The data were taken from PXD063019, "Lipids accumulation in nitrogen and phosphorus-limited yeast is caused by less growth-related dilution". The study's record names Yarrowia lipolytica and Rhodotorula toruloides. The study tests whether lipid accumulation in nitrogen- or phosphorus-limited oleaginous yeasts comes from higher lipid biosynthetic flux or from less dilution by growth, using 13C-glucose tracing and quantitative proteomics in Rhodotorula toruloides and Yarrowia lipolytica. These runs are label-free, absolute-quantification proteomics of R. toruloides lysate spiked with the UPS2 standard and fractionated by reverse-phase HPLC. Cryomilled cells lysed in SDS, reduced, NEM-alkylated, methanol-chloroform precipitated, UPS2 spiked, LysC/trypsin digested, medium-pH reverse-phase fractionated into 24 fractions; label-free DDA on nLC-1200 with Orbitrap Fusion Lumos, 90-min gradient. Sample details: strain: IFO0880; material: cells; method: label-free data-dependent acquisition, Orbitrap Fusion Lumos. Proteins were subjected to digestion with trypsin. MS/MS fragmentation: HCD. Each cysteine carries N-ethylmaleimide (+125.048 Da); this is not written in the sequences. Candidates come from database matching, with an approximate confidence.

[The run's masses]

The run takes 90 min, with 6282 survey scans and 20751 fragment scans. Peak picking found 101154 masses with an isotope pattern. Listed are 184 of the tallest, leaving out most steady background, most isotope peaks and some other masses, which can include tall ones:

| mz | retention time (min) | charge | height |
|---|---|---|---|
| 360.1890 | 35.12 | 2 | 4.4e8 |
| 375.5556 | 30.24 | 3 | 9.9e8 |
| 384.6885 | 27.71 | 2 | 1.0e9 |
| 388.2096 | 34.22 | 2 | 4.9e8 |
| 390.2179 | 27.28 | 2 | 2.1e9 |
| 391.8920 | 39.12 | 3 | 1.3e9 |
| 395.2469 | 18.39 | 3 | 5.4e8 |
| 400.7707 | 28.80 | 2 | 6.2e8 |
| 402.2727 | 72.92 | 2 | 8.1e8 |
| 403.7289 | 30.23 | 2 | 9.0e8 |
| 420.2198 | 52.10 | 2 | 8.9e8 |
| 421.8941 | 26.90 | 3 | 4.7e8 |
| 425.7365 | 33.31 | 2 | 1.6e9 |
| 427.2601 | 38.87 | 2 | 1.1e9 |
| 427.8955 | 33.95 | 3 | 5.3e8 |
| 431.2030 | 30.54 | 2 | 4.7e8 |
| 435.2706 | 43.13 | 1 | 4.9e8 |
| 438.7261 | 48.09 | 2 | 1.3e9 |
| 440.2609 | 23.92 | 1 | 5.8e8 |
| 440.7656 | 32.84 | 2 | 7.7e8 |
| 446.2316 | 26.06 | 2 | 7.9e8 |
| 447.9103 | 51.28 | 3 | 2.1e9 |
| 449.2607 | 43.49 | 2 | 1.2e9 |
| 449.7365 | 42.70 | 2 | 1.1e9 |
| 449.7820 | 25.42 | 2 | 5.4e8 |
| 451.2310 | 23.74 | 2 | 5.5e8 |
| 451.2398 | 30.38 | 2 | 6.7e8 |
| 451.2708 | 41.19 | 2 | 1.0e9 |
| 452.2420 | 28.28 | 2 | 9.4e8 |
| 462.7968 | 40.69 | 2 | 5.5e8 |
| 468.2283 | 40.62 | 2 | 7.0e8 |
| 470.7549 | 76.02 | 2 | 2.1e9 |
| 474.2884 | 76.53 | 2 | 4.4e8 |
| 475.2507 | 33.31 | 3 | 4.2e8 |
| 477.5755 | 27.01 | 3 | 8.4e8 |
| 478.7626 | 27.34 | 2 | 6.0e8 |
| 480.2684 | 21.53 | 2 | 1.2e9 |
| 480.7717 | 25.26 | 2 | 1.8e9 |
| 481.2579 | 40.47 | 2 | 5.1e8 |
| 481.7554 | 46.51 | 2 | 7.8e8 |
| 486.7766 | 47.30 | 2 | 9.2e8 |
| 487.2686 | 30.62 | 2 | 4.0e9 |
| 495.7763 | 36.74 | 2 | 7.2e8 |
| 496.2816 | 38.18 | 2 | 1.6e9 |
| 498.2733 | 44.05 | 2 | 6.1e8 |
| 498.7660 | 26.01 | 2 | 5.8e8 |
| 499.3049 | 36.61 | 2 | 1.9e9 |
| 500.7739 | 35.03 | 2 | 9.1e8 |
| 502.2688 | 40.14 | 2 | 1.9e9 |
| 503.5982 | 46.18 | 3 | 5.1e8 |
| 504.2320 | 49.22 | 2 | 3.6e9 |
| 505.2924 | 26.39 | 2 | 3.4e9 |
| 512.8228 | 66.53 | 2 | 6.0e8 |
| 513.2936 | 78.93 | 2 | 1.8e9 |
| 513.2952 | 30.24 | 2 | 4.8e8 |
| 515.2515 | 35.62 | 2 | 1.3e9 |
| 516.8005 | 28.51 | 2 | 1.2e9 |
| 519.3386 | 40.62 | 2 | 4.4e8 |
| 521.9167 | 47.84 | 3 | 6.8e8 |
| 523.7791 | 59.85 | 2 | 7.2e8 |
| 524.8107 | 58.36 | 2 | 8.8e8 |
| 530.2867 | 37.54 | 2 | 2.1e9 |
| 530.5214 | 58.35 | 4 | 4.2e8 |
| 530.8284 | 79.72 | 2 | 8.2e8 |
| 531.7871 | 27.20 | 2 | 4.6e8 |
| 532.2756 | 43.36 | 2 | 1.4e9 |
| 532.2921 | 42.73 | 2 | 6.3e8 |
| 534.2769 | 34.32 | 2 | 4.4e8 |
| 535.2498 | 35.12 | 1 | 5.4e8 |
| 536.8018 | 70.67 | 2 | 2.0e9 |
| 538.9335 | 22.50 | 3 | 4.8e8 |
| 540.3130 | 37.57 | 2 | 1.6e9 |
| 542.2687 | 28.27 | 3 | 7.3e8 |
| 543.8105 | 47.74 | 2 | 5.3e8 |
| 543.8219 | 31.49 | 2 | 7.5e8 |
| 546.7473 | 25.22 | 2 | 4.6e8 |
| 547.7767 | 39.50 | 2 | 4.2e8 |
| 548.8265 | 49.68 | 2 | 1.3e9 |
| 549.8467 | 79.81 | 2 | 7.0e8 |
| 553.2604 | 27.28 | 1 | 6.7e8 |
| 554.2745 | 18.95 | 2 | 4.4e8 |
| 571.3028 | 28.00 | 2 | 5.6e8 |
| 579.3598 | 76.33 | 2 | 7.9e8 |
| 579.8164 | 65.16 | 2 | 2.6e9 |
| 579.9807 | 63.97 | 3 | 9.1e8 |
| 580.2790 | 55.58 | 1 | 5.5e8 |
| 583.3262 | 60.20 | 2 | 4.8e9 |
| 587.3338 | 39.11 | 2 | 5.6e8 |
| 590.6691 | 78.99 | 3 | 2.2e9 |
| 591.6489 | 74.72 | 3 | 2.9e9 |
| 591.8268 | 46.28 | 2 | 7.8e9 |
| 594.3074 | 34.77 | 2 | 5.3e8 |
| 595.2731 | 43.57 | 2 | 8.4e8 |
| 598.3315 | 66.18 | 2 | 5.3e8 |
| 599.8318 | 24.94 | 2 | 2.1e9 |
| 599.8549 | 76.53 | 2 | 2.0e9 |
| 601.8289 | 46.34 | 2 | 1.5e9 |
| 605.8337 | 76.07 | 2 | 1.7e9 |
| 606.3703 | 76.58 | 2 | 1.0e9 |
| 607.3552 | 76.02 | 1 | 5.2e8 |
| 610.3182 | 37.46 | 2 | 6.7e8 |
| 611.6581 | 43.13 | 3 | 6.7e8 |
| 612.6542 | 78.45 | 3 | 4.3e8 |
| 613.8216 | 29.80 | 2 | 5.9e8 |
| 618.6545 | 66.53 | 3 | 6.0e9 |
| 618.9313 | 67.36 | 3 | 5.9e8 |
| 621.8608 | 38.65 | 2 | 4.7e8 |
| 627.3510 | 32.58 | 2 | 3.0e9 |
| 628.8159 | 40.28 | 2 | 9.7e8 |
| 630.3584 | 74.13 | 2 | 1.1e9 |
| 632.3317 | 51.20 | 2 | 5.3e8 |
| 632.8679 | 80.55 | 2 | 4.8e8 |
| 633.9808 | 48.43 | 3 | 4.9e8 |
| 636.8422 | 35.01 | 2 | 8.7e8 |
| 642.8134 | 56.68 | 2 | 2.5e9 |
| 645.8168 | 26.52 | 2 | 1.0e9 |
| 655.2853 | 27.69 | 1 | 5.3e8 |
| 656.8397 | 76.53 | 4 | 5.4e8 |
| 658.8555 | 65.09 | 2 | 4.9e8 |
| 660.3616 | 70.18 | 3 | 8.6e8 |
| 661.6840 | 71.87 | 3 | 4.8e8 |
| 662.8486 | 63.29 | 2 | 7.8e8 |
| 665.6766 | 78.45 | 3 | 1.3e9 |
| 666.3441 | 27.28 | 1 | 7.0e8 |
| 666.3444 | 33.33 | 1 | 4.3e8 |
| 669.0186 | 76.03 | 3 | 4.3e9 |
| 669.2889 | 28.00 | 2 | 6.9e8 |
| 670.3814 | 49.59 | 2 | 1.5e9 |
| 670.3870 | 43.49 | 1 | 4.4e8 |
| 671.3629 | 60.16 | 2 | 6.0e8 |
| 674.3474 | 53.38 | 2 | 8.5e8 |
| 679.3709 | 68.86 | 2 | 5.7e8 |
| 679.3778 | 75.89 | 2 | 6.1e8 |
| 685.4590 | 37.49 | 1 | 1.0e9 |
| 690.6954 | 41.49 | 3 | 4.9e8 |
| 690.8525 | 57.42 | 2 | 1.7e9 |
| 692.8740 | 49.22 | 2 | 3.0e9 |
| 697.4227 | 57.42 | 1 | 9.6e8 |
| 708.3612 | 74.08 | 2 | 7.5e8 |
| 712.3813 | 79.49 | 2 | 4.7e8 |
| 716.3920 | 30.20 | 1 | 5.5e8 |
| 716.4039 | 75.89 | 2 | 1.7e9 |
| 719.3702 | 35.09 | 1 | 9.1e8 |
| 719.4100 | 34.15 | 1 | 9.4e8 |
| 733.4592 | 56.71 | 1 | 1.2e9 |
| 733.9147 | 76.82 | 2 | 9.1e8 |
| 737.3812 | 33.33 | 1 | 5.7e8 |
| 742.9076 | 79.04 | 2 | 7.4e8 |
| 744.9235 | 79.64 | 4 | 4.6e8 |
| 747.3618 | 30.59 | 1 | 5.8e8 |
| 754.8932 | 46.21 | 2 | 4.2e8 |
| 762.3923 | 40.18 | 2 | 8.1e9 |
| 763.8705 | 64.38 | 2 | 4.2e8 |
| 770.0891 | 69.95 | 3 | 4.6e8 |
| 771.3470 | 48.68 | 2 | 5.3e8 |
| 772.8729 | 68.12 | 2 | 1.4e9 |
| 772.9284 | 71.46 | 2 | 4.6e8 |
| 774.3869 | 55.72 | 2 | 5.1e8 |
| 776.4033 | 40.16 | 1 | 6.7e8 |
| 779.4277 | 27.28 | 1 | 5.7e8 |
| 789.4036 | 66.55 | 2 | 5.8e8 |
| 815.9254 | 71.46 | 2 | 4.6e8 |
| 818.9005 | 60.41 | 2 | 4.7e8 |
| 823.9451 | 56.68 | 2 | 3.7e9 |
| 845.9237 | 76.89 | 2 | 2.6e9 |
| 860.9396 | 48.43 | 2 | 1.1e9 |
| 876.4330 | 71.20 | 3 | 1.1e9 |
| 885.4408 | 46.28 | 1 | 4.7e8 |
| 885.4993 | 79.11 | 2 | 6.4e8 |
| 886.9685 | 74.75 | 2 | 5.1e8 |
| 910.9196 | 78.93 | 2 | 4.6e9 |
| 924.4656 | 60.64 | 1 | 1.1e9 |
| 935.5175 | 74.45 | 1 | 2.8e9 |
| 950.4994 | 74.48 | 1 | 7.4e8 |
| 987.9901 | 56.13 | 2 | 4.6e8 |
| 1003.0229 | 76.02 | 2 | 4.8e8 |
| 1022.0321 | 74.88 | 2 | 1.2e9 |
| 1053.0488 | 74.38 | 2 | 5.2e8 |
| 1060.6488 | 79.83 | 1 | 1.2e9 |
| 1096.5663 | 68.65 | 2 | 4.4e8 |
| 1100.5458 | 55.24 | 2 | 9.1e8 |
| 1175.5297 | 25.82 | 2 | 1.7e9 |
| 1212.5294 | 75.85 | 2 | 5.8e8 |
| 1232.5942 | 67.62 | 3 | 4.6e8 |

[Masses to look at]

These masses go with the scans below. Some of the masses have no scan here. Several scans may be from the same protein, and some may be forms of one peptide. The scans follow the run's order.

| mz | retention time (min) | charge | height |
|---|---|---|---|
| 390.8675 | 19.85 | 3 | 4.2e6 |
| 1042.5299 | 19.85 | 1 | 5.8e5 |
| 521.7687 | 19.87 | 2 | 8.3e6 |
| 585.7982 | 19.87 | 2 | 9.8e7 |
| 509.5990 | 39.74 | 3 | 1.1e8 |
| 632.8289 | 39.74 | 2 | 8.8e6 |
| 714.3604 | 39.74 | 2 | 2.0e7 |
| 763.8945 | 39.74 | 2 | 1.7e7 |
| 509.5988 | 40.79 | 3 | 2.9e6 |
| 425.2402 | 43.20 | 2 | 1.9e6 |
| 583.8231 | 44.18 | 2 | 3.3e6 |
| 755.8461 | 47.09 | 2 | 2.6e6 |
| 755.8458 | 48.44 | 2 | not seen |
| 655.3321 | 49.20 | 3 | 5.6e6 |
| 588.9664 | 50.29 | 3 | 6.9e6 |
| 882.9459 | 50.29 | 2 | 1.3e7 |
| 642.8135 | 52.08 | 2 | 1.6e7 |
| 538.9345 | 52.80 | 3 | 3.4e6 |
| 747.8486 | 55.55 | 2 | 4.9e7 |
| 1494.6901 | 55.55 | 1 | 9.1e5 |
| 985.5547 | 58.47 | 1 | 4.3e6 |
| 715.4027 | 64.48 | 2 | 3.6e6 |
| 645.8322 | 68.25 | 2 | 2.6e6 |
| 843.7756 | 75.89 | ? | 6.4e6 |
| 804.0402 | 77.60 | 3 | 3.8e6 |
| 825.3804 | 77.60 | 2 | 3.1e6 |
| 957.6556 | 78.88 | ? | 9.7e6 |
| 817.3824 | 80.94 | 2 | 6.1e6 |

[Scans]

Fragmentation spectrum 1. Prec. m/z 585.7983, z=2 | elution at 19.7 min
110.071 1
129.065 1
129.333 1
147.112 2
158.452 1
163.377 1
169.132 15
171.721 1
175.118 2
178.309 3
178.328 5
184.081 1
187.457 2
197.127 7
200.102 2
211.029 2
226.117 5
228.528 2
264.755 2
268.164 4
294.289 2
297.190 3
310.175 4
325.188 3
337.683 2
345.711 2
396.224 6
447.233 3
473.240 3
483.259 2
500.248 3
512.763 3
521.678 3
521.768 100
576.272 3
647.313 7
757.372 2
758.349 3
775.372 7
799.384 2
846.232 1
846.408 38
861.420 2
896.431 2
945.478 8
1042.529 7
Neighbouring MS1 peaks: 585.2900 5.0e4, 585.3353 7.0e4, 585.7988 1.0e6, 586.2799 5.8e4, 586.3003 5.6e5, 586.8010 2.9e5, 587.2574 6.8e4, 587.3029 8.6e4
Peak identities: y9^2 521.768 | y7 846.408 | int PV-28 169.132 | y8 945.478 | int PV 197.127 | y9 1042.529 | y6 775.372 | y5 647.313 | b5 396.224 | b3 226.117 | y2 310.175 | int APV 268.164 | y8^2 473.240 | a4 297.190 | y6-17 758.349 | y9-18^2 512.763 | y3 447.233 | y4 576.272 | b4 325.188 | b9 861.420 | y1 147.112 | int AQ 200.102 | b2 129.065 | immonium H 110.071
Sequence: GAPVAQAEHYK
Confidence: 0.99
From: U2 small nuclear ribonucleoprotein A' (FGENESH: predicted gene_1.116, A0A0K3C715)

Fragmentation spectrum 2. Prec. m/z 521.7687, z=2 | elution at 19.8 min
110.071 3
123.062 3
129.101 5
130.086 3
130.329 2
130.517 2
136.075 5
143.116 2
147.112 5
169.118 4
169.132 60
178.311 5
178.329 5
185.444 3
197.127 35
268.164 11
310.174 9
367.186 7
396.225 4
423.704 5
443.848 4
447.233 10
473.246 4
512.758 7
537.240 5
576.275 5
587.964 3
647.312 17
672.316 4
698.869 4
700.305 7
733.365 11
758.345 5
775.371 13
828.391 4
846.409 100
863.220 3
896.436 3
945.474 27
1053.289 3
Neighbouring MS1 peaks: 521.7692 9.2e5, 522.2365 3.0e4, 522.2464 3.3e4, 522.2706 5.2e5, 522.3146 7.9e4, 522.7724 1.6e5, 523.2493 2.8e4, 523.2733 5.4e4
Against scan 1, this peptide measures about 128.06 Da lighter. The two peak together, so the shorter may have broken off the longer in the ion source. Recurring here: that scan's y2, y3, y4, y5, y6, y7, y8 and y8^2. Shifted by that mass: that scan's b4 to 197.127 (b2 here), b5 to 268.164 (b3 here), b9 to 733.365 (b7 here).
Peak identities: y7 846.409 | a2 169.132 | b2 197.127 | y8 945.474 | y5 647.312 | y6 775.371 | b3 268.164 | b7 733.365 | y3 447.233 | y2 310.174 | p-18^2 512.758 | b7^2 367.186 | y4 576.275 | y1-18 129.101 | y1 147.112 | y6-17 758.345 | immonium Y 136.075 | y7^2 423.704 | b4 396.225 | y8^2 473.246 | y7-18 828.391 | y1-17 130.086 | immonium H 110.071
Sequence: PVAQAEHYK
Confidence: 0.99
From: U2 small nuclear ribonucleoprotein A' (FGENESH: predicted gene_1.116, A0A0K3C715)

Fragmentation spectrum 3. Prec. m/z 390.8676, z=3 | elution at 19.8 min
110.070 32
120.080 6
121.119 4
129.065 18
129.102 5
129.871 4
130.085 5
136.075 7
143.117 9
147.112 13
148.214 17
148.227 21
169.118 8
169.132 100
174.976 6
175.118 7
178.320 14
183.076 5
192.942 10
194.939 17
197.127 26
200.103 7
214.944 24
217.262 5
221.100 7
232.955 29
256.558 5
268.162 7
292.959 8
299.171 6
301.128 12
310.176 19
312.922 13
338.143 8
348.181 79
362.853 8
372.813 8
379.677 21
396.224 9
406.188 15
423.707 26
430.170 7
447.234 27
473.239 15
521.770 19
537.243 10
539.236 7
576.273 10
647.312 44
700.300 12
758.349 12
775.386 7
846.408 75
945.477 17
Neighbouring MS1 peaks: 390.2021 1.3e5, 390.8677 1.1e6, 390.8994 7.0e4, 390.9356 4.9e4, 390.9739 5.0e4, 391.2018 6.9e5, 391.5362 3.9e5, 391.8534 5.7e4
The same neutral mass as scan 1, at another charge and at about the same time. The peaks in common include that scan's y3, y4, y5, y6, y7, y8, y8^2 and y9^2.
Peak identities: int PV-28 169.132 | y9^3 348.181 | y7 846.408 | y5 647.312 | immonium H 110.070 | y3 447.234 | int PV 197.127 | y7^2 423.707 | y6-17^2 379.677 | y9^2 521.770 | y2 310.176 | b2 129.065 | y8 945.477 | y8^2 473.239 | y1 147.112 | int HY 301.128 | y6-17 758.349 | y4 576.273 | b5 396.224 | int AEH 338.143 | y6 775.386 | int EHY 430.170 | immonium Y 136.075 | int AQ 200.103 | int APV 268.162 | int VAQ 299.171 | y1-18 129.102 | y1-17 130.085
Sequence: GAPVAQAEHYK
Confidence: 0.99
From: U2 small nuclear ribonucleoprotein A' (FGENESH: predicted gene_1.116, A0A0K3C715)

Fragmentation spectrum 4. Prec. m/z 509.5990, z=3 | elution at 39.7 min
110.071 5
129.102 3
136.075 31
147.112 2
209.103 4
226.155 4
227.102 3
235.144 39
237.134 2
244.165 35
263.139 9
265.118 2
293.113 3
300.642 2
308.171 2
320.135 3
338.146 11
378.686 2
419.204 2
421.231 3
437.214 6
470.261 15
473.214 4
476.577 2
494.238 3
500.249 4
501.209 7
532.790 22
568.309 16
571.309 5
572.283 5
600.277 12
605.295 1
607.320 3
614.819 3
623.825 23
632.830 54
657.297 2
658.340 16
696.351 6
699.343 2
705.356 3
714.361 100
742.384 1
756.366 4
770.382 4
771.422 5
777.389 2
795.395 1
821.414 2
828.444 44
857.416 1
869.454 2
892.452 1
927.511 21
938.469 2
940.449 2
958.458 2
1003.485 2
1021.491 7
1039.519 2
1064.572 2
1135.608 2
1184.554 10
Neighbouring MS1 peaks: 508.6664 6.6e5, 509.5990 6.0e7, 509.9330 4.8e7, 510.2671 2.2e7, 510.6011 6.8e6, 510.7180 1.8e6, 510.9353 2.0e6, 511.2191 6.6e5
Peak identities: y13^2 714.361 | y12^2 632.830 | y8 828.444 | a2 235.144 | y2 244.165 | immonium Y 136.075 | y12-18^2 623.825 | y10^2 532.790 | y9 927.511 | y11^2 568.309 | y6 658.340 | y4 470.261 | b5 600.277 | int EAH 338.146 | b2 263.139 | int YEAH 501.209 | int EAHV 437.214 | a5 572.283 | y5 571.309 | immonium H 110.071 | y7 771.422 | b7 756.366 | y2-18 226.155 | int AH 209.103 | int EAH-18 320.135 | y1-18 129.102 | y13-18^2 705.356 | int YE 293.113 | int PE 227.102 | int HV 237.134 | int AHV 308.171 | y11 1135.608 | y10 1064.572 | y1 147.112 | b8 869.454 | b5^2 300.642 | b9-18 938.469 | b6 699.343 | int YE-28 265.118 | b7^2 378.686 | b10-18 1039.519 | y13^3 476.577
Sequence: VYEAHVGISTPEPK
Confidence: 0.99
From: 1,4-alpha-glucan-branching enzyme (FGENESH: predicted gene_2.602, A0A0K3CA92)

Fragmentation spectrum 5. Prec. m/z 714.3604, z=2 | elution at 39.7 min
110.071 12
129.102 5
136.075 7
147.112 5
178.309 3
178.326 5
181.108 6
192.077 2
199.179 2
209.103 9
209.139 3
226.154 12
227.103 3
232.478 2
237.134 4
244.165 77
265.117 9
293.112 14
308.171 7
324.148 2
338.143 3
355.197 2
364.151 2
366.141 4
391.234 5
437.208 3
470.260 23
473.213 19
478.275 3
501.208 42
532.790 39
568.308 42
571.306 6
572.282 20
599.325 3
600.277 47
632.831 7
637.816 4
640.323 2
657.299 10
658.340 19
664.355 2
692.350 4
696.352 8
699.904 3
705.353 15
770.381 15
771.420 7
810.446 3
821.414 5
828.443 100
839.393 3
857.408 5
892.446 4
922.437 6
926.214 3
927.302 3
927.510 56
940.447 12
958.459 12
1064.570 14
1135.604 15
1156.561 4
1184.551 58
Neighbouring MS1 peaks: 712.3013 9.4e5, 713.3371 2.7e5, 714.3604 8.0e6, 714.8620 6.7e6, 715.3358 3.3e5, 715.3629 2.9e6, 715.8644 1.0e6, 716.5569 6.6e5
Compared with scan 4, the neutral mass is about 99.07 Da lighter. The two peak together, so the shorter may have broken off the longer in the ion source. Recurring here: scan 4's y7, y8, y9, y10, y10^2, y11, y11^2 and y12^2. Moved by the same mass: that scan's b5 to 501.208 (b4 here), b6 to 600.277 (b5 here), b7 to 657.299 (b6 here), b8 to 770.381 (b7 here).
Peak identities: y8 828.443 | y2 244.165 | b11 1184.551 | y9 927.510 | b5 600.277 | y11^2 568.308 | b4 501.208 | y10^2 532.790 | y4 470.260 | a5 572.282 | y6 658.340 | a4 473.213 | b7 770.381 | p-18^2 705.353 | y11 1135.604 | b2 293.112 | y10 1064.570 | immonium H 110.071 | y2-18 226.154 | b9-18 940.447 | b9 958.459 | b6 657.299 | int AH 209.103 | a2 265.117 | y12^2 632.831 | y7 771.420 | int AHV 308.171 | immonium Y 136.075 | y5 571.306 | int AH-28 181.108 | y1 147.112 | y1-18 129.102 | b8 857.408 | int HV 237.134 | a11 1156.561 | b8-18 839.393 | int HV-28 209.139 | int PE 227.103 | int EAH 338.143 | y6-18 640.323 | b3 364.151 | y3-18 355.197
Sequence: YEAHVGISTPEPK
Confidence: 0.99
From: 1,4-alpha-glucan-branching enzyme (FGENESH: predicted gene_2.602, A0A0K3CA92)

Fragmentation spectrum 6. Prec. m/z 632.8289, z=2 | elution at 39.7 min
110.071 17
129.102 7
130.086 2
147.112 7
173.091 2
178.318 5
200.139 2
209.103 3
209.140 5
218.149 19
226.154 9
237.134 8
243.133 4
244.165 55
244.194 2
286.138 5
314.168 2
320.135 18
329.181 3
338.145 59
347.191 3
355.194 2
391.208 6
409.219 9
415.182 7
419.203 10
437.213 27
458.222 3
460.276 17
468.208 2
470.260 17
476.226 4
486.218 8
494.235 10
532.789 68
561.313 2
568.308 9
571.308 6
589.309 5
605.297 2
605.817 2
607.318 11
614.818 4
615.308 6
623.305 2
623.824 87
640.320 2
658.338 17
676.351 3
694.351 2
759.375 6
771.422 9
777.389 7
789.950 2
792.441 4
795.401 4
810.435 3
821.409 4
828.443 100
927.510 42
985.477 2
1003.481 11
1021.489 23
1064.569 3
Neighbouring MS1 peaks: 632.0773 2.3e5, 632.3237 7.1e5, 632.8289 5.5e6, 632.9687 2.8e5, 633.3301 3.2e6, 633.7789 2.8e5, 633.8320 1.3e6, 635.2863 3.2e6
Against scan 5, the neutral mass is about 163.06 Da lighter. The two peak together, so the shorter may have broken off the longer in the ion source. The peaks in common include that scan's y5, y6, y7, y8, y9, y10, y10^2 and y11^2. Shifted by that mass: scan 5's b4 to 338.145 (b3 here), b5 to 437.213 (b4 here), b6 to 494.235 (b5 here), b7 to 607.318 (b6 here), b8 to 694.351 (b7 here).
Peak identities: y8 828.443 | p-18^2 623.824 | y10^2 532.789 | b3 338.145 | y2 244.165 | y9 927.510 | b4 437.213 | b10 1021.489 | b3-18 320.135 | immonium H 110.071 | y4 470.260 | y6 658.338 | b10-18 1003.481 | b6 607.318 | b5 494.235 | b4-18 419.203 | y7 771.422 | a4 409.219 | y2-18 226.154 | y11^2 568.308 | int HV 237.134 | y1-18 129.102 | b8-18 777.389 | y1 147.112 | int STPE 415.182 | y5 571.308 | b6-18 589.309 | int STP 286.138 | int HV-28 209.140 | b5-18 476.226 | b8 795.401 | y10 1064.569 | int AH 209.103 | y8-18 810.435 | b7 694.351 | y1-17 130.086 | y3-18 355.194 | a2 173.091
Sequence: EAHVGISTPEPK
Confidence: 0.99
From: 1,4-alpha-glucan-branching enzyme (FGENESH: predicted gene_2.602, A0A0K3CA92)

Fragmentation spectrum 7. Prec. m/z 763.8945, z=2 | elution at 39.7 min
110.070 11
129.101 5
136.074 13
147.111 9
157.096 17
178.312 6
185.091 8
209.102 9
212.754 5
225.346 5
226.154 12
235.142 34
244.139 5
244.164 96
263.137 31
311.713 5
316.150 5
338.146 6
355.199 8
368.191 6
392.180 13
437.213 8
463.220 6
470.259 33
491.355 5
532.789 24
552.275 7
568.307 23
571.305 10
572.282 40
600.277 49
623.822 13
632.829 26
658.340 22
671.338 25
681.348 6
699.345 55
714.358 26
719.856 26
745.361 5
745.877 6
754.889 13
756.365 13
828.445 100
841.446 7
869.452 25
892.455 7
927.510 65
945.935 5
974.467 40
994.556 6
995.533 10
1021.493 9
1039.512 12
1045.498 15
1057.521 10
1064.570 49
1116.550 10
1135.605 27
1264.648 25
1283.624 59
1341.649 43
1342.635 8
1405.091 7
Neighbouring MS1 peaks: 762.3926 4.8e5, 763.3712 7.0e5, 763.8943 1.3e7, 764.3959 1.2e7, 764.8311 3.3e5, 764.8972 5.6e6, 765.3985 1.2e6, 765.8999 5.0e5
The same neutral mass as scan 4, in a different charge state and at about the same time. Shared peaks include scan 4's y8, y9, y10, y10^2, y11, y11^2, y12^2 and y13^2.
Peak identities: y8 828.445 | y2 244.164 | y9 927.510 | b12 1283.624 | b6 699.345 | b5 600.277 | y10 1064.570 | a5 572.282 | a2 235.142 | y4 470.259 | b2 263.137 | y11 1135.605 | y13^2 714.358 | y12^2 632.829 | b8 869.452 | y12 1264.648 | y10^2 532.789 | y11^2 568.307 | y6 658.340 | int VG 157.096 | immonium Y 136.074 | y12-18^2 623.822 | p-18^2 754.889 | b3 392.180 | b7 756.365 | b10-18 1039.512 | y2-18 226.154 | immonium H 110.070 | y5 571.305 | b10 1057.521 | int AH 209.102 | y1 147.111 | y3-18 355.199 | int EAHV 437.213 | b4 463.220 | int EAH 338.146 | y1-18 129.101
Sequence: VYEAHVGISTPEPK
Confidence: 0.99
From: 1,4-alpha-glucan-branching enzyme (FGENESH: predicted gene_2.602, A0A0K3CA92)

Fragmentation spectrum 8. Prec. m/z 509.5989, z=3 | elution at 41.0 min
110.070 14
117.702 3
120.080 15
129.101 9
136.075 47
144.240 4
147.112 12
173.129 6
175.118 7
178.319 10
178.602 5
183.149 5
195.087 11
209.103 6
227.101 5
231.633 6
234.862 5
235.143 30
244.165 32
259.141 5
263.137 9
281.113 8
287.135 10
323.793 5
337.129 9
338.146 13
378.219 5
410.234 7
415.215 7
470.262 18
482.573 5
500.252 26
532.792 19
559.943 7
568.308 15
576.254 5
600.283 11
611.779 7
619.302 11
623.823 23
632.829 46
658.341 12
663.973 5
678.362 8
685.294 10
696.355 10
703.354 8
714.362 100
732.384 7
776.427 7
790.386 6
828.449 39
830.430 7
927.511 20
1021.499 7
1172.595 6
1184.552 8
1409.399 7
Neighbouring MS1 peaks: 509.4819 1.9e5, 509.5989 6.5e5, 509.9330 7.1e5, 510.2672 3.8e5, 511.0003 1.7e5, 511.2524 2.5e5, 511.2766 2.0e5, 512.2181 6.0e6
Same precursor as scan 4. Shared peaks include that scan's y4, y6, y8, y9, y10^2, y11^2, y12^2 and y13^2.
Peak identities: y13^2 714.362 | immonium Y 136.075 | y12^2 632.829 | y8 828.449 | y2 244.165 | a2 235.143 | y12-18^2 623.823 | y9 927.511 | y10^2 532.792 | y4 470.262 | y11^2 568.308 | immonium H 110.070 | int EAH 338.146 | y1 147.112 | y6 658.341 | b5 600.283 | b2 263.137 | y1-18 129.101 | int AH 209.103 | int PE 227.101
Sequence: VYEAHVGISTPEPK
Confidence: 0.99
From: 1,4-alpha-glucan-branching enzyme (FGENESH: predicted gene_2.602, A0A0K3CA92)

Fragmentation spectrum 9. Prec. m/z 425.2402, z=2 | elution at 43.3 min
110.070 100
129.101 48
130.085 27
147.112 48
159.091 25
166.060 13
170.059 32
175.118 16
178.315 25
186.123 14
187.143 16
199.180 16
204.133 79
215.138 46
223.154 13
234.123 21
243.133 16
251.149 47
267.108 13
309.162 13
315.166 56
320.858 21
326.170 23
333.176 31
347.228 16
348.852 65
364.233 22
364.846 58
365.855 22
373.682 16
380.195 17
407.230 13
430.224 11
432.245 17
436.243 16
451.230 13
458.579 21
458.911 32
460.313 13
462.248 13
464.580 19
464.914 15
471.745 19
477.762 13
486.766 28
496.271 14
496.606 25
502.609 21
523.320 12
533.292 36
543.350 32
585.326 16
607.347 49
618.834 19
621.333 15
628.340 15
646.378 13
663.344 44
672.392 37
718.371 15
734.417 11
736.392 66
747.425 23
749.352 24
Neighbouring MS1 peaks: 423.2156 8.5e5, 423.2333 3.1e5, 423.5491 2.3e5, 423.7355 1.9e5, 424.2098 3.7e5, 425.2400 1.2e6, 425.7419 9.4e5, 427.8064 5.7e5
Peak identities: y6 736.392 | y5 607.347 | y1-18 129.101 | y1 147.112 | a2 215.138 | y6-64 672.392 | y5-64 543.350 | y1-17 130.085 | b3-64 326.170 | y3 347.228 | b2 243.133 | y6-18 718.371 | y4 460.313
Sequence: LEM[Oxidation]LSLK
Confidence: 0.99
From: U2 small nuclear ribonucleoprotein A' (FGENESH: predicted gene_1.116, A0A0K3C715)

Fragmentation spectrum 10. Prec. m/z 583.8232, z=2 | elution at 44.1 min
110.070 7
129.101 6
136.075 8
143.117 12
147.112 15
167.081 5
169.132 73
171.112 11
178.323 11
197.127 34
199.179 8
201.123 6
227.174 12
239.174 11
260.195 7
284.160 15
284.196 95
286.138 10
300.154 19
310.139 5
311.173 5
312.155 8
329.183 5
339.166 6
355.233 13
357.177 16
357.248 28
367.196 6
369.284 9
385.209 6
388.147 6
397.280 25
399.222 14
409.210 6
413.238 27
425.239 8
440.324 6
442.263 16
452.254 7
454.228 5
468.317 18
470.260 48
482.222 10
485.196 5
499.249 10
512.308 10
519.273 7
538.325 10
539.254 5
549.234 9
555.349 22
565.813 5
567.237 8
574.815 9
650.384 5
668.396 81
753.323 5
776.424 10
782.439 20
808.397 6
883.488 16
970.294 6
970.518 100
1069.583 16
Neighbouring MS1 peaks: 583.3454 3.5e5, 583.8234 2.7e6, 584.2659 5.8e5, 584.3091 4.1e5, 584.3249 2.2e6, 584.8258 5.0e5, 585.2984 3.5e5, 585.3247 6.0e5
Peak identities: y9 970.518 | y6 668.396 | a2 169.132 | b2 197.127 | y7 782.439 | y8 883.488 | y10 1069.583 | y1 147.112 | b3 284.160 | b5-17 482.222 | b5 499.249 | p-18^2 574.815 | int PDV 312.155 | int PDVL 425.239 | y2 260.195 | b4 385.209 | y1-18 129.101 | b4-18 367.196 | int PPDV 409.210 | y6-18 650.384 | int PPD 310.139
Sequence: PVSTNPPDVLK
Confidence: 0.99
From: 1,4-alpha-glucan-branching enzyme (FGENESH: predicted gene_2.602, A0A0K3CA92)

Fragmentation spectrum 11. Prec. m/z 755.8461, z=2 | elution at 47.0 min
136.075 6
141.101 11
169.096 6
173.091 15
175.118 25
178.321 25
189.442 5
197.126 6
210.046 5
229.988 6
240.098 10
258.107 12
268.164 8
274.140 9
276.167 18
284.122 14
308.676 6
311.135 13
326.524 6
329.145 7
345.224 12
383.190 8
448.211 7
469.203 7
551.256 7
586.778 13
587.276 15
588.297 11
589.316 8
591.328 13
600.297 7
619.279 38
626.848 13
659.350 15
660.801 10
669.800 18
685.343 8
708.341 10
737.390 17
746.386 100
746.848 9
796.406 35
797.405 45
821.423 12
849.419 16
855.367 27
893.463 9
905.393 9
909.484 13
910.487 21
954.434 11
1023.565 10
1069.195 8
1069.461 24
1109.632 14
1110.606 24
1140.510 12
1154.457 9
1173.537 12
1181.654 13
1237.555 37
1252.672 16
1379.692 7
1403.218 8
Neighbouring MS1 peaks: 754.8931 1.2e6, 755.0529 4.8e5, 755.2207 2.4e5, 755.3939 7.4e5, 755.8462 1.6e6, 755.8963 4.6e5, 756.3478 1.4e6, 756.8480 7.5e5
Peak identities: y11^2 619.279 | y11 1237.555 | y7 855.367 | y1 175.118 | y9 1069.461 | y2 276.167 | y12^2 669.800 | b8-18 737.390 | b2 173.091 | y11-64^2 587.276 | int PAD 284.122 | y10 1140.510 | y8 954.434 | y12-18^2 660.801 | p-18^2 746.848 | b3 274.140 | int PADV 383.190 | y8-17^2 469.203
Sequence: TATPADVVM[Oxidation]MSDTR
Confidence: 0.50
Other contenders: TATPADVVMM[Oxidation]SDTR (0.45)
The fragments leave the site open.
From: BY PROTMAP: gi|472585985|gb|EMS23527.1| acyl-CoA thioester hydrolase [Rhodosporidium toruloides NP11] gi|647395616|emb|CDR37178.1| RHTO0S02e11628g1_1 [Rhodosporidium toruloides] (FGENESH: predicted gene_1.82, A0A0K3CAP5)

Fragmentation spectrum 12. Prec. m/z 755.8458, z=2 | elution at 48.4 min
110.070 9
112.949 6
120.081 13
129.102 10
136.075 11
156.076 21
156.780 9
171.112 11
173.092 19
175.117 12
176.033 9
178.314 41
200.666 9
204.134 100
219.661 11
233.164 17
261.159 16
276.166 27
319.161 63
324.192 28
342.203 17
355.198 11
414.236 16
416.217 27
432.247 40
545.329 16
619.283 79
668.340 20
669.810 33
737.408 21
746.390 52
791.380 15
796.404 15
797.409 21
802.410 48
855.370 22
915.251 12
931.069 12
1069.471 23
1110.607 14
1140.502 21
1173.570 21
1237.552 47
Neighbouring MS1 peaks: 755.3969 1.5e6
Peak identities: y11^2 619.283 | y11 1237.552 | y12^2 669.810 | y2 276.166 | y9 1069.471 | y7 855.370 | y10 1140.502 | b2 173.092 | y1 175.117
Sequence: TATPADVVM[Oxidation]MSDTR
Confidence: 0.60
Other contenders: TATPADVVMM[Oxidation]SDTR (0.40)
The fragments leave the site open.
From: BY PROTMAP: gi|472585985|gb|EMS23527.1| acyl-CoA thioester hydrolase [Rhodosporidium toruloides NP11] gi|647395616|emb|CDR37178.1| RHTO0S02e11628g1_1 [Rhodosporidium toruloides] (FGENESH: predicted gene_1.82, A0A0K3CAP5)

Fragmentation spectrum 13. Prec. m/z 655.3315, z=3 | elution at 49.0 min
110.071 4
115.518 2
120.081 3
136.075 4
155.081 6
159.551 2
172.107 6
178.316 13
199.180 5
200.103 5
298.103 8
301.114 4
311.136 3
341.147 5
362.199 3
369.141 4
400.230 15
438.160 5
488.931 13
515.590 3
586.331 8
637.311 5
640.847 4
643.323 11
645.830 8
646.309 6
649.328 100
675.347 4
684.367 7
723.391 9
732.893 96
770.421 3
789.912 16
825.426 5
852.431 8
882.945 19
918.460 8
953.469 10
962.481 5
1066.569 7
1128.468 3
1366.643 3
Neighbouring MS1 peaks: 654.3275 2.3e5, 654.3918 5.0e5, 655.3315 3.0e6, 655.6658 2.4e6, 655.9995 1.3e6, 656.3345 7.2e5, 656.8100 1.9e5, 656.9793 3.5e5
Peak identities: p-18^3 649.328 | y13^2 732.893 | y16^2 882.945 | y14^2 789.912 | y3 400.230 | y8 953.469 | y6 723.391 | y7 852.431 | y5 586.331 | y17^2 918.460 | b3-17 298.103 | y9 1066.569 | y12^2 684.367 | a2 172.107 | y15^2 825.426 | b2 200.103 | b4-17 369.141 | int DAN 301.114 | y11^2 640.847 | immonium H 110.071 | y6^2 362.199
Sequence: QADANPSTLLTEHSVPQR
Confidence: 0.99
From: BY PROTMAP: gi|472585985|gb|EMS23527.1| acyl-CoA thioester hydrolase [Rhodosporidium toruloides NP11] gi|647395616|emb|CDR37178.1| RHTO0S02e11628g1_1 [Rhodosporidium toruloides] (FGENESH: predicted gene_1.82, A0A0K3CAP5)

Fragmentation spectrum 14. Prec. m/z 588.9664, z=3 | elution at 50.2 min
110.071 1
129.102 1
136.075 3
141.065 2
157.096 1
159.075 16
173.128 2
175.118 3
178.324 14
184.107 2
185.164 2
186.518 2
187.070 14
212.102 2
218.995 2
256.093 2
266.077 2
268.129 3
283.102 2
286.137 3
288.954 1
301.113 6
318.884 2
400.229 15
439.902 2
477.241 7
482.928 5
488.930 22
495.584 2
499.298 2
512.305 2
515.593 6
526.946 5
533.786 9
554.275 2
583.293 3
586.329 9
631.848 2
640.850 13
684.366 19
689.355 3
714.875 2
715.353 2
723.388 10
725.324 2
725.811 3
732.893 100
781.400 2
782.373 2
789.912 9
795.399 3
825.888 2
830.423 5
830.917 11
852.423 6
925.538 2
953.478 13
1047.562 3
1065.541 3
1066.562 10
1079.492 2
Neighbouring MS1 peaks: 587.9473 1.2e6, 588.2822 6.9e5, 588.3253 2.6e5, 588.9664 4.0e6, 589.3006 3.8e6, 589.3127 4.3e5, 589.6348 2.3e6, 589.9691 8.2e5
Compared with scan 13, the neutral mass is about 199.10 Da lighter. Shared peaks include that scan's y6, y7, y8, y9, y11^2, y12^2, y13^2 and y14^2.
Peak identities: y13^2 732.893 | y13^3 488.930 | y12^2 684.366 | a2 159.075 | y3 400.229 | b2 187.070 | y11^2 640.850 | y8 953.478 | y9 1066.562 | y6 723.388 | y5 586.329 | y14^2 789.912 | y9^2 533.786 | y8^2 477.241 | y7 852.423 | b3 301.113 | y14^3 526.946 | y1 175.118 | int PST-18 268.129 | int PST 286.137 | p-17^3 583.293 | y11-18^2 631.848 | y4 499.298 | int PSTLL 512.305 | y14-17^2 781.400 | b3-18 283.102 | int NP-28 184.107 | int NP 212.102 | immonium H 110.071
Sequence: DANPSTLLTEHSVPQR
Confidence: 0.99
From: BY PROTMAP: gi|472585985|gb|EMS23527.1| acyl-CoA thioester hydrolase [Rhodosporidium toruloides NP11] gi|647395616|emb|CDR37178.1| RHTO0S02e11628g1_1 [Rhodosporidium toruloides] (FGENESH: predicted gene_1.82, A0A0K3CAP5)

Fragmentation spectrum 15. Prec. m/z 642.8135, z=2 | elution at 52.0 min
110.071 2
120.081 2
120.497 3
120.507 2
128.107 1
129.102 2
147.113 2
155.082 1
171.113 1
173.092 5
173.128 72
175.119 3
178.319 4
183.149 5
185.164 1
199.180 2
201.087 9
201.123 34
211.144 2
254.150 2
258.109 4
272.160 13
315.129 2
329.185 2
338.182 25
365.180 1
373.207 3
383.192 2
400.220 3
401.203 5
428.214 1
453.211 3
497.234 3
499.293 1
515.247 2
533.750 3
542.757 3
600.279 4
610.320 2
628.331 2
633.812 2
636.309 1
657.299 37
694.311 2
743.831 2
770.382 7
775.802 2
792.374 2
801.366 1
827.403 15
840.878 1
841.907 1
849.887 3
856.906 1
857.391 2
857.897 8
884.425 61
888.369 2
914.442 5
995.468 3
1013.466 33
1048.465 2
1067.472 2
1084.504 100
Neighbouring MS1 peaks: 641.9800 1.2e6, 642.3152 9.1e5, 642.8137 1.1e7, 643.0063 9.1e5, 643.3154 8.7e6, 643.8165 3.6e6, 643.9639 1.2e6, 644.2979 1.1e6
Peak identities: y10 1084.504 | a2 173.128 | y8 884.425 | y5 657.299 | b2 201.123 | y9 1013.466 | y2 338.182 | y7 827.403 | b3 272.160 | int AE 201.087 | y6 770.382 | b4 401.203 | int AE-28 173.092 | y4 600.279 | int AEG 258.109 | b6-18 497.234 | y10^2 542.757 | y3 453.211 | y1 175.119 | a4 373.207 | y10-18^2 533.750 | immonium F 120.081 | p-18^2 633.812 | int AEGG 315.129 | b7-18 610.320 | b4-18 383.192 | b6 515.247 | b3-18 254.150 | b7 628.331 | y10-17 1067.472 | int VA 171.113
Sequence: TVAEGGIGFDYR
Confidence: 0.99
From: 1,4-alpha-glucan-branching enzyme (FGENESH: predicted gene_2.602, A0A0K3CA92)

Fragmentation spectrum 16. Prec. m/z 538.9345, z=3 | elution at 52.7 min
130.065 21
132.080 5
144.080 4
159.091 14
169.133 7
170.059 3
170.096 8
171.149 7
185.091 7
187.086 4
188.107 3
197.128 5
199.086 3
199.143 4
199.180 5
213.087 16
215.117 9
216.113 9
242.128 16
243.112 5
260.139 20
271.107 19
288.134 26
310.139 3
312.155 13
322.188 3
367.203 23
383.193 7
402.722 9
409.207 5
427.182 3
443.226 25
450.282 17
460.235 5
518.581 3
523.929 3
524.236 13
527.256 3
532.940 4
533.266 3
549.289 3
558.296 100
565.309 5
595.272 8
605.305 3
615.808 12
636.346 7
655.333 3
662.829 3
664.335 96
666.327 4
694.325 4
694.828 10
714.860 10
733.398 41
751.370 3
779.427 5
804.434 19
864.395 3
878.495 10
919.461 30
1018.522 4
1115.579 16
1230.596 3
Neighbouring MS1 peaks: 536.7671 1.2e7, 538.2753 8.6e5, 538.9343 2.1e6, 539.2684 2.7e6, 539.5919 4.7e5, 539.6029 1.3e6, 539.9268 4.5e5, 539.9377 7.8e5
Peak identities: y10^2 558.296 | y12^2 664.335 | y6 733.398 | y8 919.461 | b2 288.134 | y12^3 443.226 | y6^2 367.203 | a2 260.139 | y7 804.434 | y3 450.282 | y10 1115.579 | int PD 213.087 | immonium W 159.091 | int DPV 312.155 | int PDPVD 524.236 | y11^2 615.808 | y13^2 714.860 | y7^2 402.722 | int PDPVDA 595.272 | int PVDA 383.193 | y5 636.346 | int PD-28 185.091 | int PV-28 169.133 | int PV 197.128 | y4 565.309 | int PDPV 409.207 | y8^2 460.235 | y9 1018.522 | y12-18^2 655.333 | int PDP 310.139 | int DPVD 427.182 | y10-18^2 549.289 | b8-18 864.395
Sequence: WTPDPVDAPADFRK
Confidence: 0.99
From: Anaphase-promoting complex subunit 2 (Rt10032_c05g2473, A0A511KEV0)

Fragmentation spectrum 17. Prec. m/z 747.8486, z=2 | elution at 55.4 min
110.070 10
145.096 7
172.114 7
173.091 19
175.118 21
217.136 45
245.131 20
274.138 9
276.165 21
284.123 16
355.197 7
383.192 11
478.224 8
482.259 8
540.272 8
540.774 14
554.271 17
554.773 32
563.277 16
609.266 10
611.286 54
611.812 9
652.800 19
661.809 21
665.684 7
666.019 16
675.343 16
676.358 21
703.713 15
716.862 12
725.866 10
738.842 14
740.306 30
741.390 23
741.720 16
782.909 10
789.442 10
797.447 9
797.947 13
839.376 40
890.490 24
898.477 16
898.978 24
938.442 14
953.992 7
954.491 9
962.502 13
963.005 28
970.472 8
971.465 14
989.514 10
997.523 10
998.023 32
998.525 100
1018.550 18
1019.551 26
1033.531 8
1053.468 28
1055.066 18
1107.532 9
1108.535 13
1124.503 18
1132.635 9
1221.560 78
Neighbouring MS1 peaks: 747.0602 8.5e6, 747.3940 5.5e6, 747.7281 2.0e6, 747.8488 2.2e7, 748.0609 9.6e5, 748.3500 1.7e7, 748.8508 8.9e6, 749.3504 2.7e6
Peak identities: y11 1221.560 | y11^2 611.286 | y7 839.376 | y6 740.306 | y9 1053.468 | y1 175.118 | y2 276.165 | y12^2 661.809 | b2 173.091 | y12-18^2 652.800 | y10 1124.503 | int PAD 284.123 | y8 938.442 | p-18^2 738.842 | int PADV 383.192 | y5 609.266 | b3 274.138 | y4 478.224 | int PADVV 482.259 | a2 145.096
Sequence: TATPADVVMMSDTR
Confidence: 0.99
From: BY PROTMAP: gi|472585985|gb|EMS23527.1| acyl-CoA thioester hydrolase [Rhodosporidium toruloides NP11] gi|647395616|emb|CDR37178.1| RHTO0S02e11628g1_1 [Rhodosporidium toruloides] (FGENESH: predicted gene_1.82, A0A0K3CAP5)

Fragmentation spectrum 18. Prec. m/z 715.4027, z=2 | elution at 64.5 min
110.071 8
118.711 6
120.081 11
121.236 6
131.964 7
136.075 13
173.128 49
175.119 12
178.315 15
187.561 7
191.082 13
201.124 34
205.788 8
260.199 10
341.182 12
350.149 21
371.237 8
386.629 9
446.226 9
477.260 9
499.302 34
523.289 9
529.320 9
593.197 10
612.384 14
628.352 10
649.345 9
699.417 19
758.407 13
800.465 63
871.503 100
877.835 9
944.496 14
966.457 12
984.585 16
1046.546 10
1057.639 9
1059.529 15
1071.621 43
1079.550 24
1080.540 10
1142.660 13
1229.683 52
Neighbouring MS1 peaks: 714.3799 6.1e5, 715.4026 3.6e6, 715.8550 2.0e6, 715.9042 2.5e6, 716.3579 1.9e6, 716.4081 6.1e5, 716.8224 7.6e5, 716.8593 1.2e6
Peak identities: y8 871.503 | y7 800.465 | y12 1229.683 | a2 173.128 | y10 1071.621 | b2 201.124 | y4 499.302 | y6 699.417 | y9 984.585 | y5 612.384 | y11 1142.660 | b4-18 341.182 | y1 175.119 | b5 446.226
Sequence: TVSASIATSLPNLR
Confidence: 0.99
From: U2 small nuclear ribonucleoprotein A' (FGENESH: predicted gene_1.116, A0A0K3C715)

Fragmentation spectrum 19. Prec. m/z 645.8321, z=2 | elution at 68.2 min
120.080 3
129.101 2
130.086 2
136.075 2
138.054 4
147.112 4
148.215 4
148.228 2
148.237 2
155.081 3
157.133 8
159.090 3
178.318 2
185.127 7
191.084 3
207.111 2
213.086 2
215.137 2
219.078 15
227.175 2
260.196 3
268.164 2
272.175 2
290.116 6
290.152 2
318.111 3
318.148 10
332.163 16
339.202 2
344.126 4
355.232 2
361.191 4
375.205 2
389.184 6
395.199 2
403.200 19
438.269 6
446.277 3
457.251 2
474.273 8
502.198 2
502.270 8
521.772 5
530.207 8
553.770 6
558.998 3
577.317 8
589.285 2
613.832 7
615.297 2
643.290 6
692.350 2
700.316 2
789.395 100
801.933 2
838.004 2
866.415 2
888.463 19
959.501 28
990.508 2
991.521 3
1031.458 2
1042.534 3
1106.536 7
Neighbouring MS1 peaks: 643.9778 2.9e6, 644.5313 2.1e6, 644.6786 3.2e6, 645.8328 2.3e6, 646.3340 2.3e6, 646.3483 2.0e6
Peak identities: y6 789.395 | y8 959.501 | b4 403.200 | y7 888.463 | b3 332.163 | int AM[Oxidation] 219.078 | int M[Oxidation]AV 318.148 | b5 502.270 | a5 474.273 | a2 157.133 | int PDMW 530.207 | y4 577.317 | y9 1106.536 | b2 185.127 | p-64^2 613.832 | int PDMWI 643.290 | int AM[Oxidation]A 290.116 | int AM[Oxidation]AV 389.184 | y9^2 553.770 | b5-64 438.269 | y9-64^2 521.772 | int PDM 344.126 | y1 147.112 | y3 446.277 | y9-64 1042.534 | y2 260.196 | int AM[Oxidation]-28 191.084 | immonium W 159.090 | y10^2 589.285 | y1-17 130.086 | y1-18 129.101 | a4 375.205 | b3-64 268.164 | y6^2 395.199 | int PD 213.086 | y5 692.350 | b4-64 339.202 | b9 1031.458
Sequence: LAM[Oxidation]AVPDMWIK
Confidence: 0.99
From: 1,4-alpha-glucan-branching enzyme (FGENESH: predicted gene_2.602, A0A0K3CA92)

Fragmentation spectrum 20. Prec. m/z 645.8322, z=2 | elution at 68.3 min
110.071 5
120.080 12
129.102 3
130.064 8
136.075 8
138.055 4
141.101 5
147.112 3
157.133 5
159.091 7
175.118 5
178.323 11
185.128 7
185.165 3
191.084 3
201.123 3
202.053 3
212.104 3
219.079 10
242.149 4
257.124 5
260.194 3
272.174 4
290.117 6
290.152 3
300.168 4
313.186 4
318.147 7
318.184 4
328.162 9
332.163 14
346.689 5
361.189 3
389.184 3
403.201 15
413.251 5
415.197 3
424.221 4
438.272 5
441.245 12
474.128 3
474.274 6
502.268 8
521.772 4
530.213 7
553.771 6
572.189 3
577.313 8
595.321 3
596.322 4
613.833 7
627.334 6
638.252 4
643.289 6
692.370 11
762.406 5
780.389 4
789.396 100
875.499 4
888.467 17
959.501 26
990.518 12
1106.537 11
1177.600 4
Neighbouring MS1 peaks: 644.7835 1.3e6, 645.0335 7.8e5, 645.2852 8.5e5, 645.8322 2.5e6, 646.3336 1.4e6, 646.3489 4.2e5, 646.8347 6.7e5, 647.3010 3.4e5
The same precursor as scan 19 and at about the same time. The peaks in common include scan 19's y1, y2, y4, y6, y7, y8, y9 and y9^2.
Peak identities: y6 789.396 | y8 959.501 | y7 888.467 | b4 403.201 | b3 332.163 | y9 1106.537 | int AM[Oxidation] 219.079 | y4 577.313 | b5 502.268 | int M[Oxidation]AV 318.147 | immonium W 159.091 | p-64^2 613.833 | b2 185.128 | int AM[Oxidation]A 290.117 | int PDMWI 643.289 | y9^2 553.771 | a5 474.274 | a2 157.133 | b5-64 438.272 | y9-64^2 521.772 | int AM[Oxidation]AV 389.184 | y1-18 129.102 | int AM[Oxidation]-28 191.084 | y1 147.112 | y2 260.194
Sequence: LAM[Oxidation]AVPDMWIK
Confidence: 0.99
From: 1,4-alpha-glucan-branching enzyme (FGENESH: predicted gene_2.602, A0A0K3CA92)
Apparently also in the isolation window: LWDLNTGLTTR, 2+, precursor 645.34. Ions: y1 175.118 | b2 300.168 | b3 415.197 | y7 762.406 | y8 875.499 | y9 990.518

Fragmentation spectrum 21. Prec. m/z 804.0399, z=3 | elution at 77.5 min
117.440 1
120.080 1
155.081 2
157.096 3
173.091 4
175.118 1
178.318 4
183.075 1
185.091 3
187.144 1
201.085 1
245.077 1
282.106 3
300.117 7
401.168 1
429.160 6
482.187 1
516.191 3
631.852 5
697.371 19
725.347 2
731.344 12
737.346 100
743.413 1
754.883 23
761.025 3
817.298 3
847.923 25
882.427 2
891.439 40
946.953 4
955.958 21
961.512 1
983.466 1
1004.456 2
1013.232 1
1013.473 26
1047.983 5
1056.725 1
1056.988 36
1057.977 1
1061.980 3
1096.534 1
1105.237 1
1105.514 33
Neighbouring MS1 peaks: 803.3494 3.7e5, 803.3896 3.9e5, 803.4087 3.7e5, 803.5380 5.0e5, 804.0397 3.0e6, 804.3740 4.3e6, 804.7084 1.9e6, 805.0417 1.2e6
Peak identities: y19^3 737.346 | y15^2 891.439 | y18^2 1056.988 | y19^2 1105.514 | y17^2 1013.473 | y14^2 847.923 | y13^2 754.883 | y16^2 955.958 | y12^2 697.371 | int PSD 300.117 | int PSDE 429.160 | y18-18^2 1047.983 | y11^2 631.852 | a2 173.091 | y16-18^2 946.953 | int PS-28 157.096 | int PS 185.091 | y20^3 761.025 | int PSDES 516.191 | int PSD-18 282.106 | y15-18^2 882.427 | b2 201.085 | y1 175.118 | b2-18 183.075 | b5-18 482.187 | immonium F 120.080 | y8-17 961.512 | int DE 245.077 | y6-17 743.413
Sequence: EAPSDESWDMGNIAFTLTNRR
Confidence: 0.99
From: 1,4-alpha-glucan-branching enzyme (FGENESH: predicted gene_2.602, A0A0K3CA92)

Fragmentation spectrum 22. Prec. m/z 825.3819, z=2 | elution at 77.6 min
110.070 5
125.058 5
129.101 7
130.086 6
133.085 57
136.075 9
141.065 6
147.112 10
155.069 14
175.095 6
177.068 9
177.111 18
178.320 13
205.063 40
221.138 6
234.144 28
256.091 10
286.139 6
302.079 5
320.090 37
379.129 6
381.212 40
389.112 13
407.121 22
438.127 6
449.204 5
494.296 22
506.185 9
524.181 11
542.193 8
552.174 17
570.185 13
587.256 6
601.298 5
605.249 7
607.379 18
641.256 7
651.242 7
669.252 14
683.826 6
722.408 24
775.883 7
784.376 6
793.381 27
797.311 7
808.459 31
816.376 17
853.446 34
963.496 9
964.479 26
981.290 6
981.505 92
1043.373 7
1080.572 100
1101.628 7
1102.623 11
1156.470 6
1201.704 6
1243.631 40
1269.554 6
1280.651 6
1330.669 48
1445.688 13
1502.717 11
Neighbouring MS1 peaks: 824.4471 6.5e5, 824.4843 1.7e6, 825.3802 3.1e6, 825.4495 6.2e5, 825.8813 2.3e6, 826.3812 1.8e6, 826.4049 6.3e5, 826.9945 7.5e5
Peak identities: y9 1080.572 | y8 981.505 | y11 1330.669 | y10 1243.631 | y3 381.212 | b2 205.063 | b3 320.090 | y7 853.446 | y2 234.144 | p-64^2 793.381 | y8-17 964.479 | y6 722.408 | y4 494.296 | b4 407.121 | y5 607.379 | b5-18 552.174 | p-18^2 816.376 | b6 669.252 | y12 1445.688 | b4-18 389.112 | b5 570.185 | y13 1502.717 | b3-64 256.091 | y1 147.112 | immonium Y 136.075 | b5-64 506.185 | a2 177.068 | y8-18 963.496 | a5 542.193 | y1-18 129.101 | a6 641.256 | b6-18 651.242 | b7 797.311 | b9 1043.373 | b2-64 141.065 | b10 1156.470 | b11 1269.554 | a4 379.129 | y1-17 130.086 | b3-18 302.079
Sequence: M[Oxidation]GDSYVQMDLLFSK
Confidence: 0.99
From: BY PROTMAP: gi|472585985|gb|EMS23527.1| acyl-CoA thioester hydrolase [Rhodosporidium toruloides NP11] gi|647395616|emb|CDR37178.1| RHTO0S02e11628g1_1 [Rhodosporidium toruloides] (FGENESH: predicted gene_1.82, A0A0K3CAP5)

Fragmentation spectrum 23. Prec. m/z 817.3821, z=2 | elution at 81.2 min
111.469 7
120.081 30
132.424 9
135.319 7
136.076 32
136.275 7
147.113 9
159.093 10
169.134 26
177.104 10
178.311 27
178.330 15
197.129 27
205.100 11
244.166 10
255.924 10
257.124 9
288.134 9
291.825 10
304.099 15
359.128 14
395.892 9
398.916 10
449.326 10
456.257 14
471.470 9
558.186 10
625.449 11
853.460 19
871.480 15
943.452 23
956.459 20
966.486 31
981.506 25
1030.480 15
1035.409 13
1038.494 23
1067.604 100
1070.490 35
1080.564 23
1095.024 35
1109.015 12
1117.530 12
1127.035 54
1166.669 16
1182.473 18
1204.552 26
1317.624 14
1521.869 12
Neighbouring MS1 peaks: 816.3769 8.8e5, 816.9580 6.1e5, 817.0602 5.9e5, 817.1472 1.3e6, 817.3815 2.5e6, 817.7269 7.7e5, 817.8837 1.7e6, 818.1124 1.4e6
Relative to scan 22, the neutral mass is about 16.00 Da lighter. Recurring here: that scan's y1, y7, y8 and y9.
Peak identities: immonium Y 136.076 | immonium F 120.081 | y8 981.506 | y9 1080.564 | y7 853.460 | b3 304.099 | y1 147.113
Sequence: MGDSYVQMDLLFSK
Confidence: 0.90
From: BY PROTMAP: gi|472585985|gb|EMS23527.1| acyl-CoA thioester hydrolase [Rhodosporidium toruloides NP11] gi|647395616|emb|CDR37178.1| RHTO0S02e11628g1_1 [Rhodosporidium toruloides] (FGENESH: predicted gene_1.82, A0A0K3CAP5)

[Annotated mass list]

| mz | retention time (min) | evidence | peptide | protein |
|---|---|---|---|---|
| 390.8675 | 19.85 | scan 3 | GAPVAQAEHYK | U2 small nuclear ribonucleoprotein A' (A0A0K3C715) |
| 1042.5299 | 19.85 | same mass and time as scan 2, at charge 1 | PVAQAEHYK | U2 small nuclear ribonucleoprotein A' (A0A0K3C715) |
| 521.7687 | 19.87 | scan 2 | PVAQAEHYK | U2 small nuclear ribonucleoprotein A' (A0A0K3C715) |
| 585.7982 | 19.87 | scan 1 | GAPVAQAEHYK | U2 small nuclear ribonucleoprotein A' (A0A0K3C715) |
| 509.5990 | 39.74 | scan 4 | VYEAHVGISTPEPK | 1,4-alpha-glucan-branching enzyme (A0A0K3CA92) |
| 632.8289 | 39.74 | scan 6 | EAHVGISTPEPK | 1,4-alpha-glucan-branching enzyme (A0A0K3CA92) |
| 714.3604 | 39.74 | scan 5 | YEAHVGISTPEPK | 1,4-alpha-glucan-branching enzyme (A0A0K3CA92) |
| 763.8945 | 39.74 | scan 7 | VYEAHVGISTPEPK | 1,4-alpha-glucan-branching enzyme (A0A0K3CA92) |
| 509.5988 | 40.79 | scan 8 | VYEAHVGISTPEPK | 1,4-alpha-glucan-branching enzyme (A0A0K3CA92) |
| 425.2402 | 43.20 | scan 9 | LEM[Oxidation]LSLK | U2 small nuclear ribonucleoprotein A' (A0A0K3C715) |
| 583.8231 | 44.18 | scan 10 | PVSTNPPDVLK | 1,4-alpha-glucan-branching enzyme (A0A0K3CA92) |
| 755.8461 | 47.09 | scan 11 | TATPADVVM[Oxidation]MSDTR (site uncertain) | BY PROTMAP: gi|472585985|gb|EMS23527.1| acyl-CoA thioester hydrolase [Rhodosporidium toruloides NP11] gi|647395616|emb|CDR37178.1| RHTO0S02e11628g1_1 [Rhodosporidium toruloides] (A0A0K3CAP5) |
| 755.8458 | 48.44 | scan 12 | TATPADVVM[Oxidation]MSDTR (site uncertain) | BY PROTMAP: gi|472585985|gb|EMS23527.1| acyl-CoA thioester hydrolase [Rhodosporidium toruloides NP11] gi|647395616|emb|CDR37178.1| RHTO0S02e11628g1_1 [Rhodosporidium toruloides] (A0A0K3CAP5) |
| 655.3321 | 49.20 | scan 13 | QADANPSTLLTEHSVPQR | BY PROTMAP: gi|472585985|gb|EMS23527.1| acyl-CoA thioester hydrolase [Rhodosporidium toruloides NP11] gi|647395616|emb|CDR37178.1| RHTO0S02e11628g1_1 [Rhodosporidium toruloides] (A0A0K3CAP5) |
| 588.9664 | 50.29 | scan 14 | DANPSTLLTEHSVPQR | BY PROTMAP: gi|472585985|gb|EMS23527.1| acyl-CoA thioester hydrolase [Rhodosporidium toruloides NP11] gi|647395616|emb|CDR37178.1| RHTO0S02e11628g1_1 [Rhodosporidium toruloides] (A0A0K3CAP5) |
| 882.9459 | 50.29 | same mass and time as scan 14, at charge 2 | DANPSTLLTEHSVPQR | BY PROTMAP: gi|472585985|gb|EMS23527.1| acyl-CoA thioester hydrolase [Rhodosporidium toruloides NP11] gi|647395616|emb|CDR37178.1| RHTO0S02e11628g1_1 [Rhodosporidium toruloides] (A0A0K3CAP5) |
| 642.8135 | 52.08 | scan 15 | TVAEGGIGFDYR | 1,4-alpha-glucan-branching enzyme (A0A0K3CA92) |
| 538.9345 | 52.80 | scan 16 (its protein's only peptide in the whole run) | WTPDPVDAPADFRK | Anaphase-promoting complex subunit 2 (A0A511KEV0) (rests on one peptide) |
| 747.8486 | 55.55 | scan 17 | TATPADVVMMSDTR | BY PROTMAP: gi|472585985|gb|EMS23527.1| acyl-CoA thioester hydrolase [Rhodosporidium toruloides NP11] gi|647395616|emb|CDR37178.1| RHTO0S02e11628g1_1 [Rhodosporidium toruloides] (A0A0K3CAP5) |
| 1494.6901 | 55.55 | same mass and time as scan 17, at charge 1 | TATPADVVMMSDTR | BY PROTMAP: gi|472585985|gb|EMS23527.1| acyl-CoA thioester hydrolase [Rhodosporidium toruloides NP11] gi|647395616|emb|CDR37178.1| RHTO0S02e11628g1_1 [Rhodosporidium toruloides] (A0A0K3CAP5) |
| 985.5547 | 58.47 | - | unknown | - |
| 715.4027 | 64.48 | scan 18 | TVSASIATSLPNLR | U2 small nuclear ribonucleoprotein A' (A0A0K3C715) |
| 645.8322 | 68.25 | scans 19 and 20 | LAM[Oxidation]AVPDMWIK | 1,4-alpha-glucan-branching enzyme (A0A0K3CA92) |
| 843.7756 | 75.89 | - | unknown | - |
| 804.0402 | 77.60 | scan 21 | EAPSDESWDMGNIAFTLTNRR | 1,4-alpha-glucan-branching enzyme (A0A0K3CA92) |
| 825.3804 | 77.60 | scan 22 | M[Oxidation]GDSYVQMDLLFSK | BY PROTMAP: gi|472585985|gb|EMS23527.1| acyl-CoA thioester hydrolase [Rhodosporidium toruloides NP11] gi|647395616|emb|CDR37178.1| RHTO0S02e11628g1_1 [Rhodosporidium toruloides] (A0A0K3CAP5) |
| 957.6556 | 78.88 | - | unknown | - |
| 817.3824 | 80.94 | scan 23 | MGDSYVQMDLLFSK | BY PROTMAP: gi|472585985|gb|EMS23527.1| acyl-CoA thioester hydrolase [Rhodosporidium toruloides NP11] gi|647395616|emb|CDR37178.1| RHTO0S02e11628g1_1 [Rhodosporidium toruloides] (A0A0K3CAP5) |

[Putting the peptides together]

- Scans 1, 2, 3, 9 and 18: 4 peptides of U2 small nuclear ribonucleoprotein A' (FGENESH: predicted gene_1.116, A0A0K3C715). These scans cover residues 78-91 and 118-135 of its 275 residues.
- Scans 4, 5, 6, 7, 8, 10, 15, 19, 20 and 21: 7 peptides of 1,4-alpha-glucan-branching enzyme (FGENESH: predicted gene_2.602, A0A0K3CA92). These scans cover residues 3-13, 194-207, 418-440 and 444-464 of its 693 residues.
- Scans 11, 12, 13, 14, 17, 22 and 23: 4 peptides of BY PROTMAP: gi|472585985|gb|EMS23527.1| acyl-CoA thioester hydrolase [Rhodosporidium toruloides NP11] gi|647395616|emb|CDR37178.1| RHTO0S02e11628g1_1 [Rhodosporidium toruloides] (FGENESH: predicted gene_1.82, A0A0K3CAP5). These scans cover residues 55-72, 135-148 and 338-351 of its 500 residues.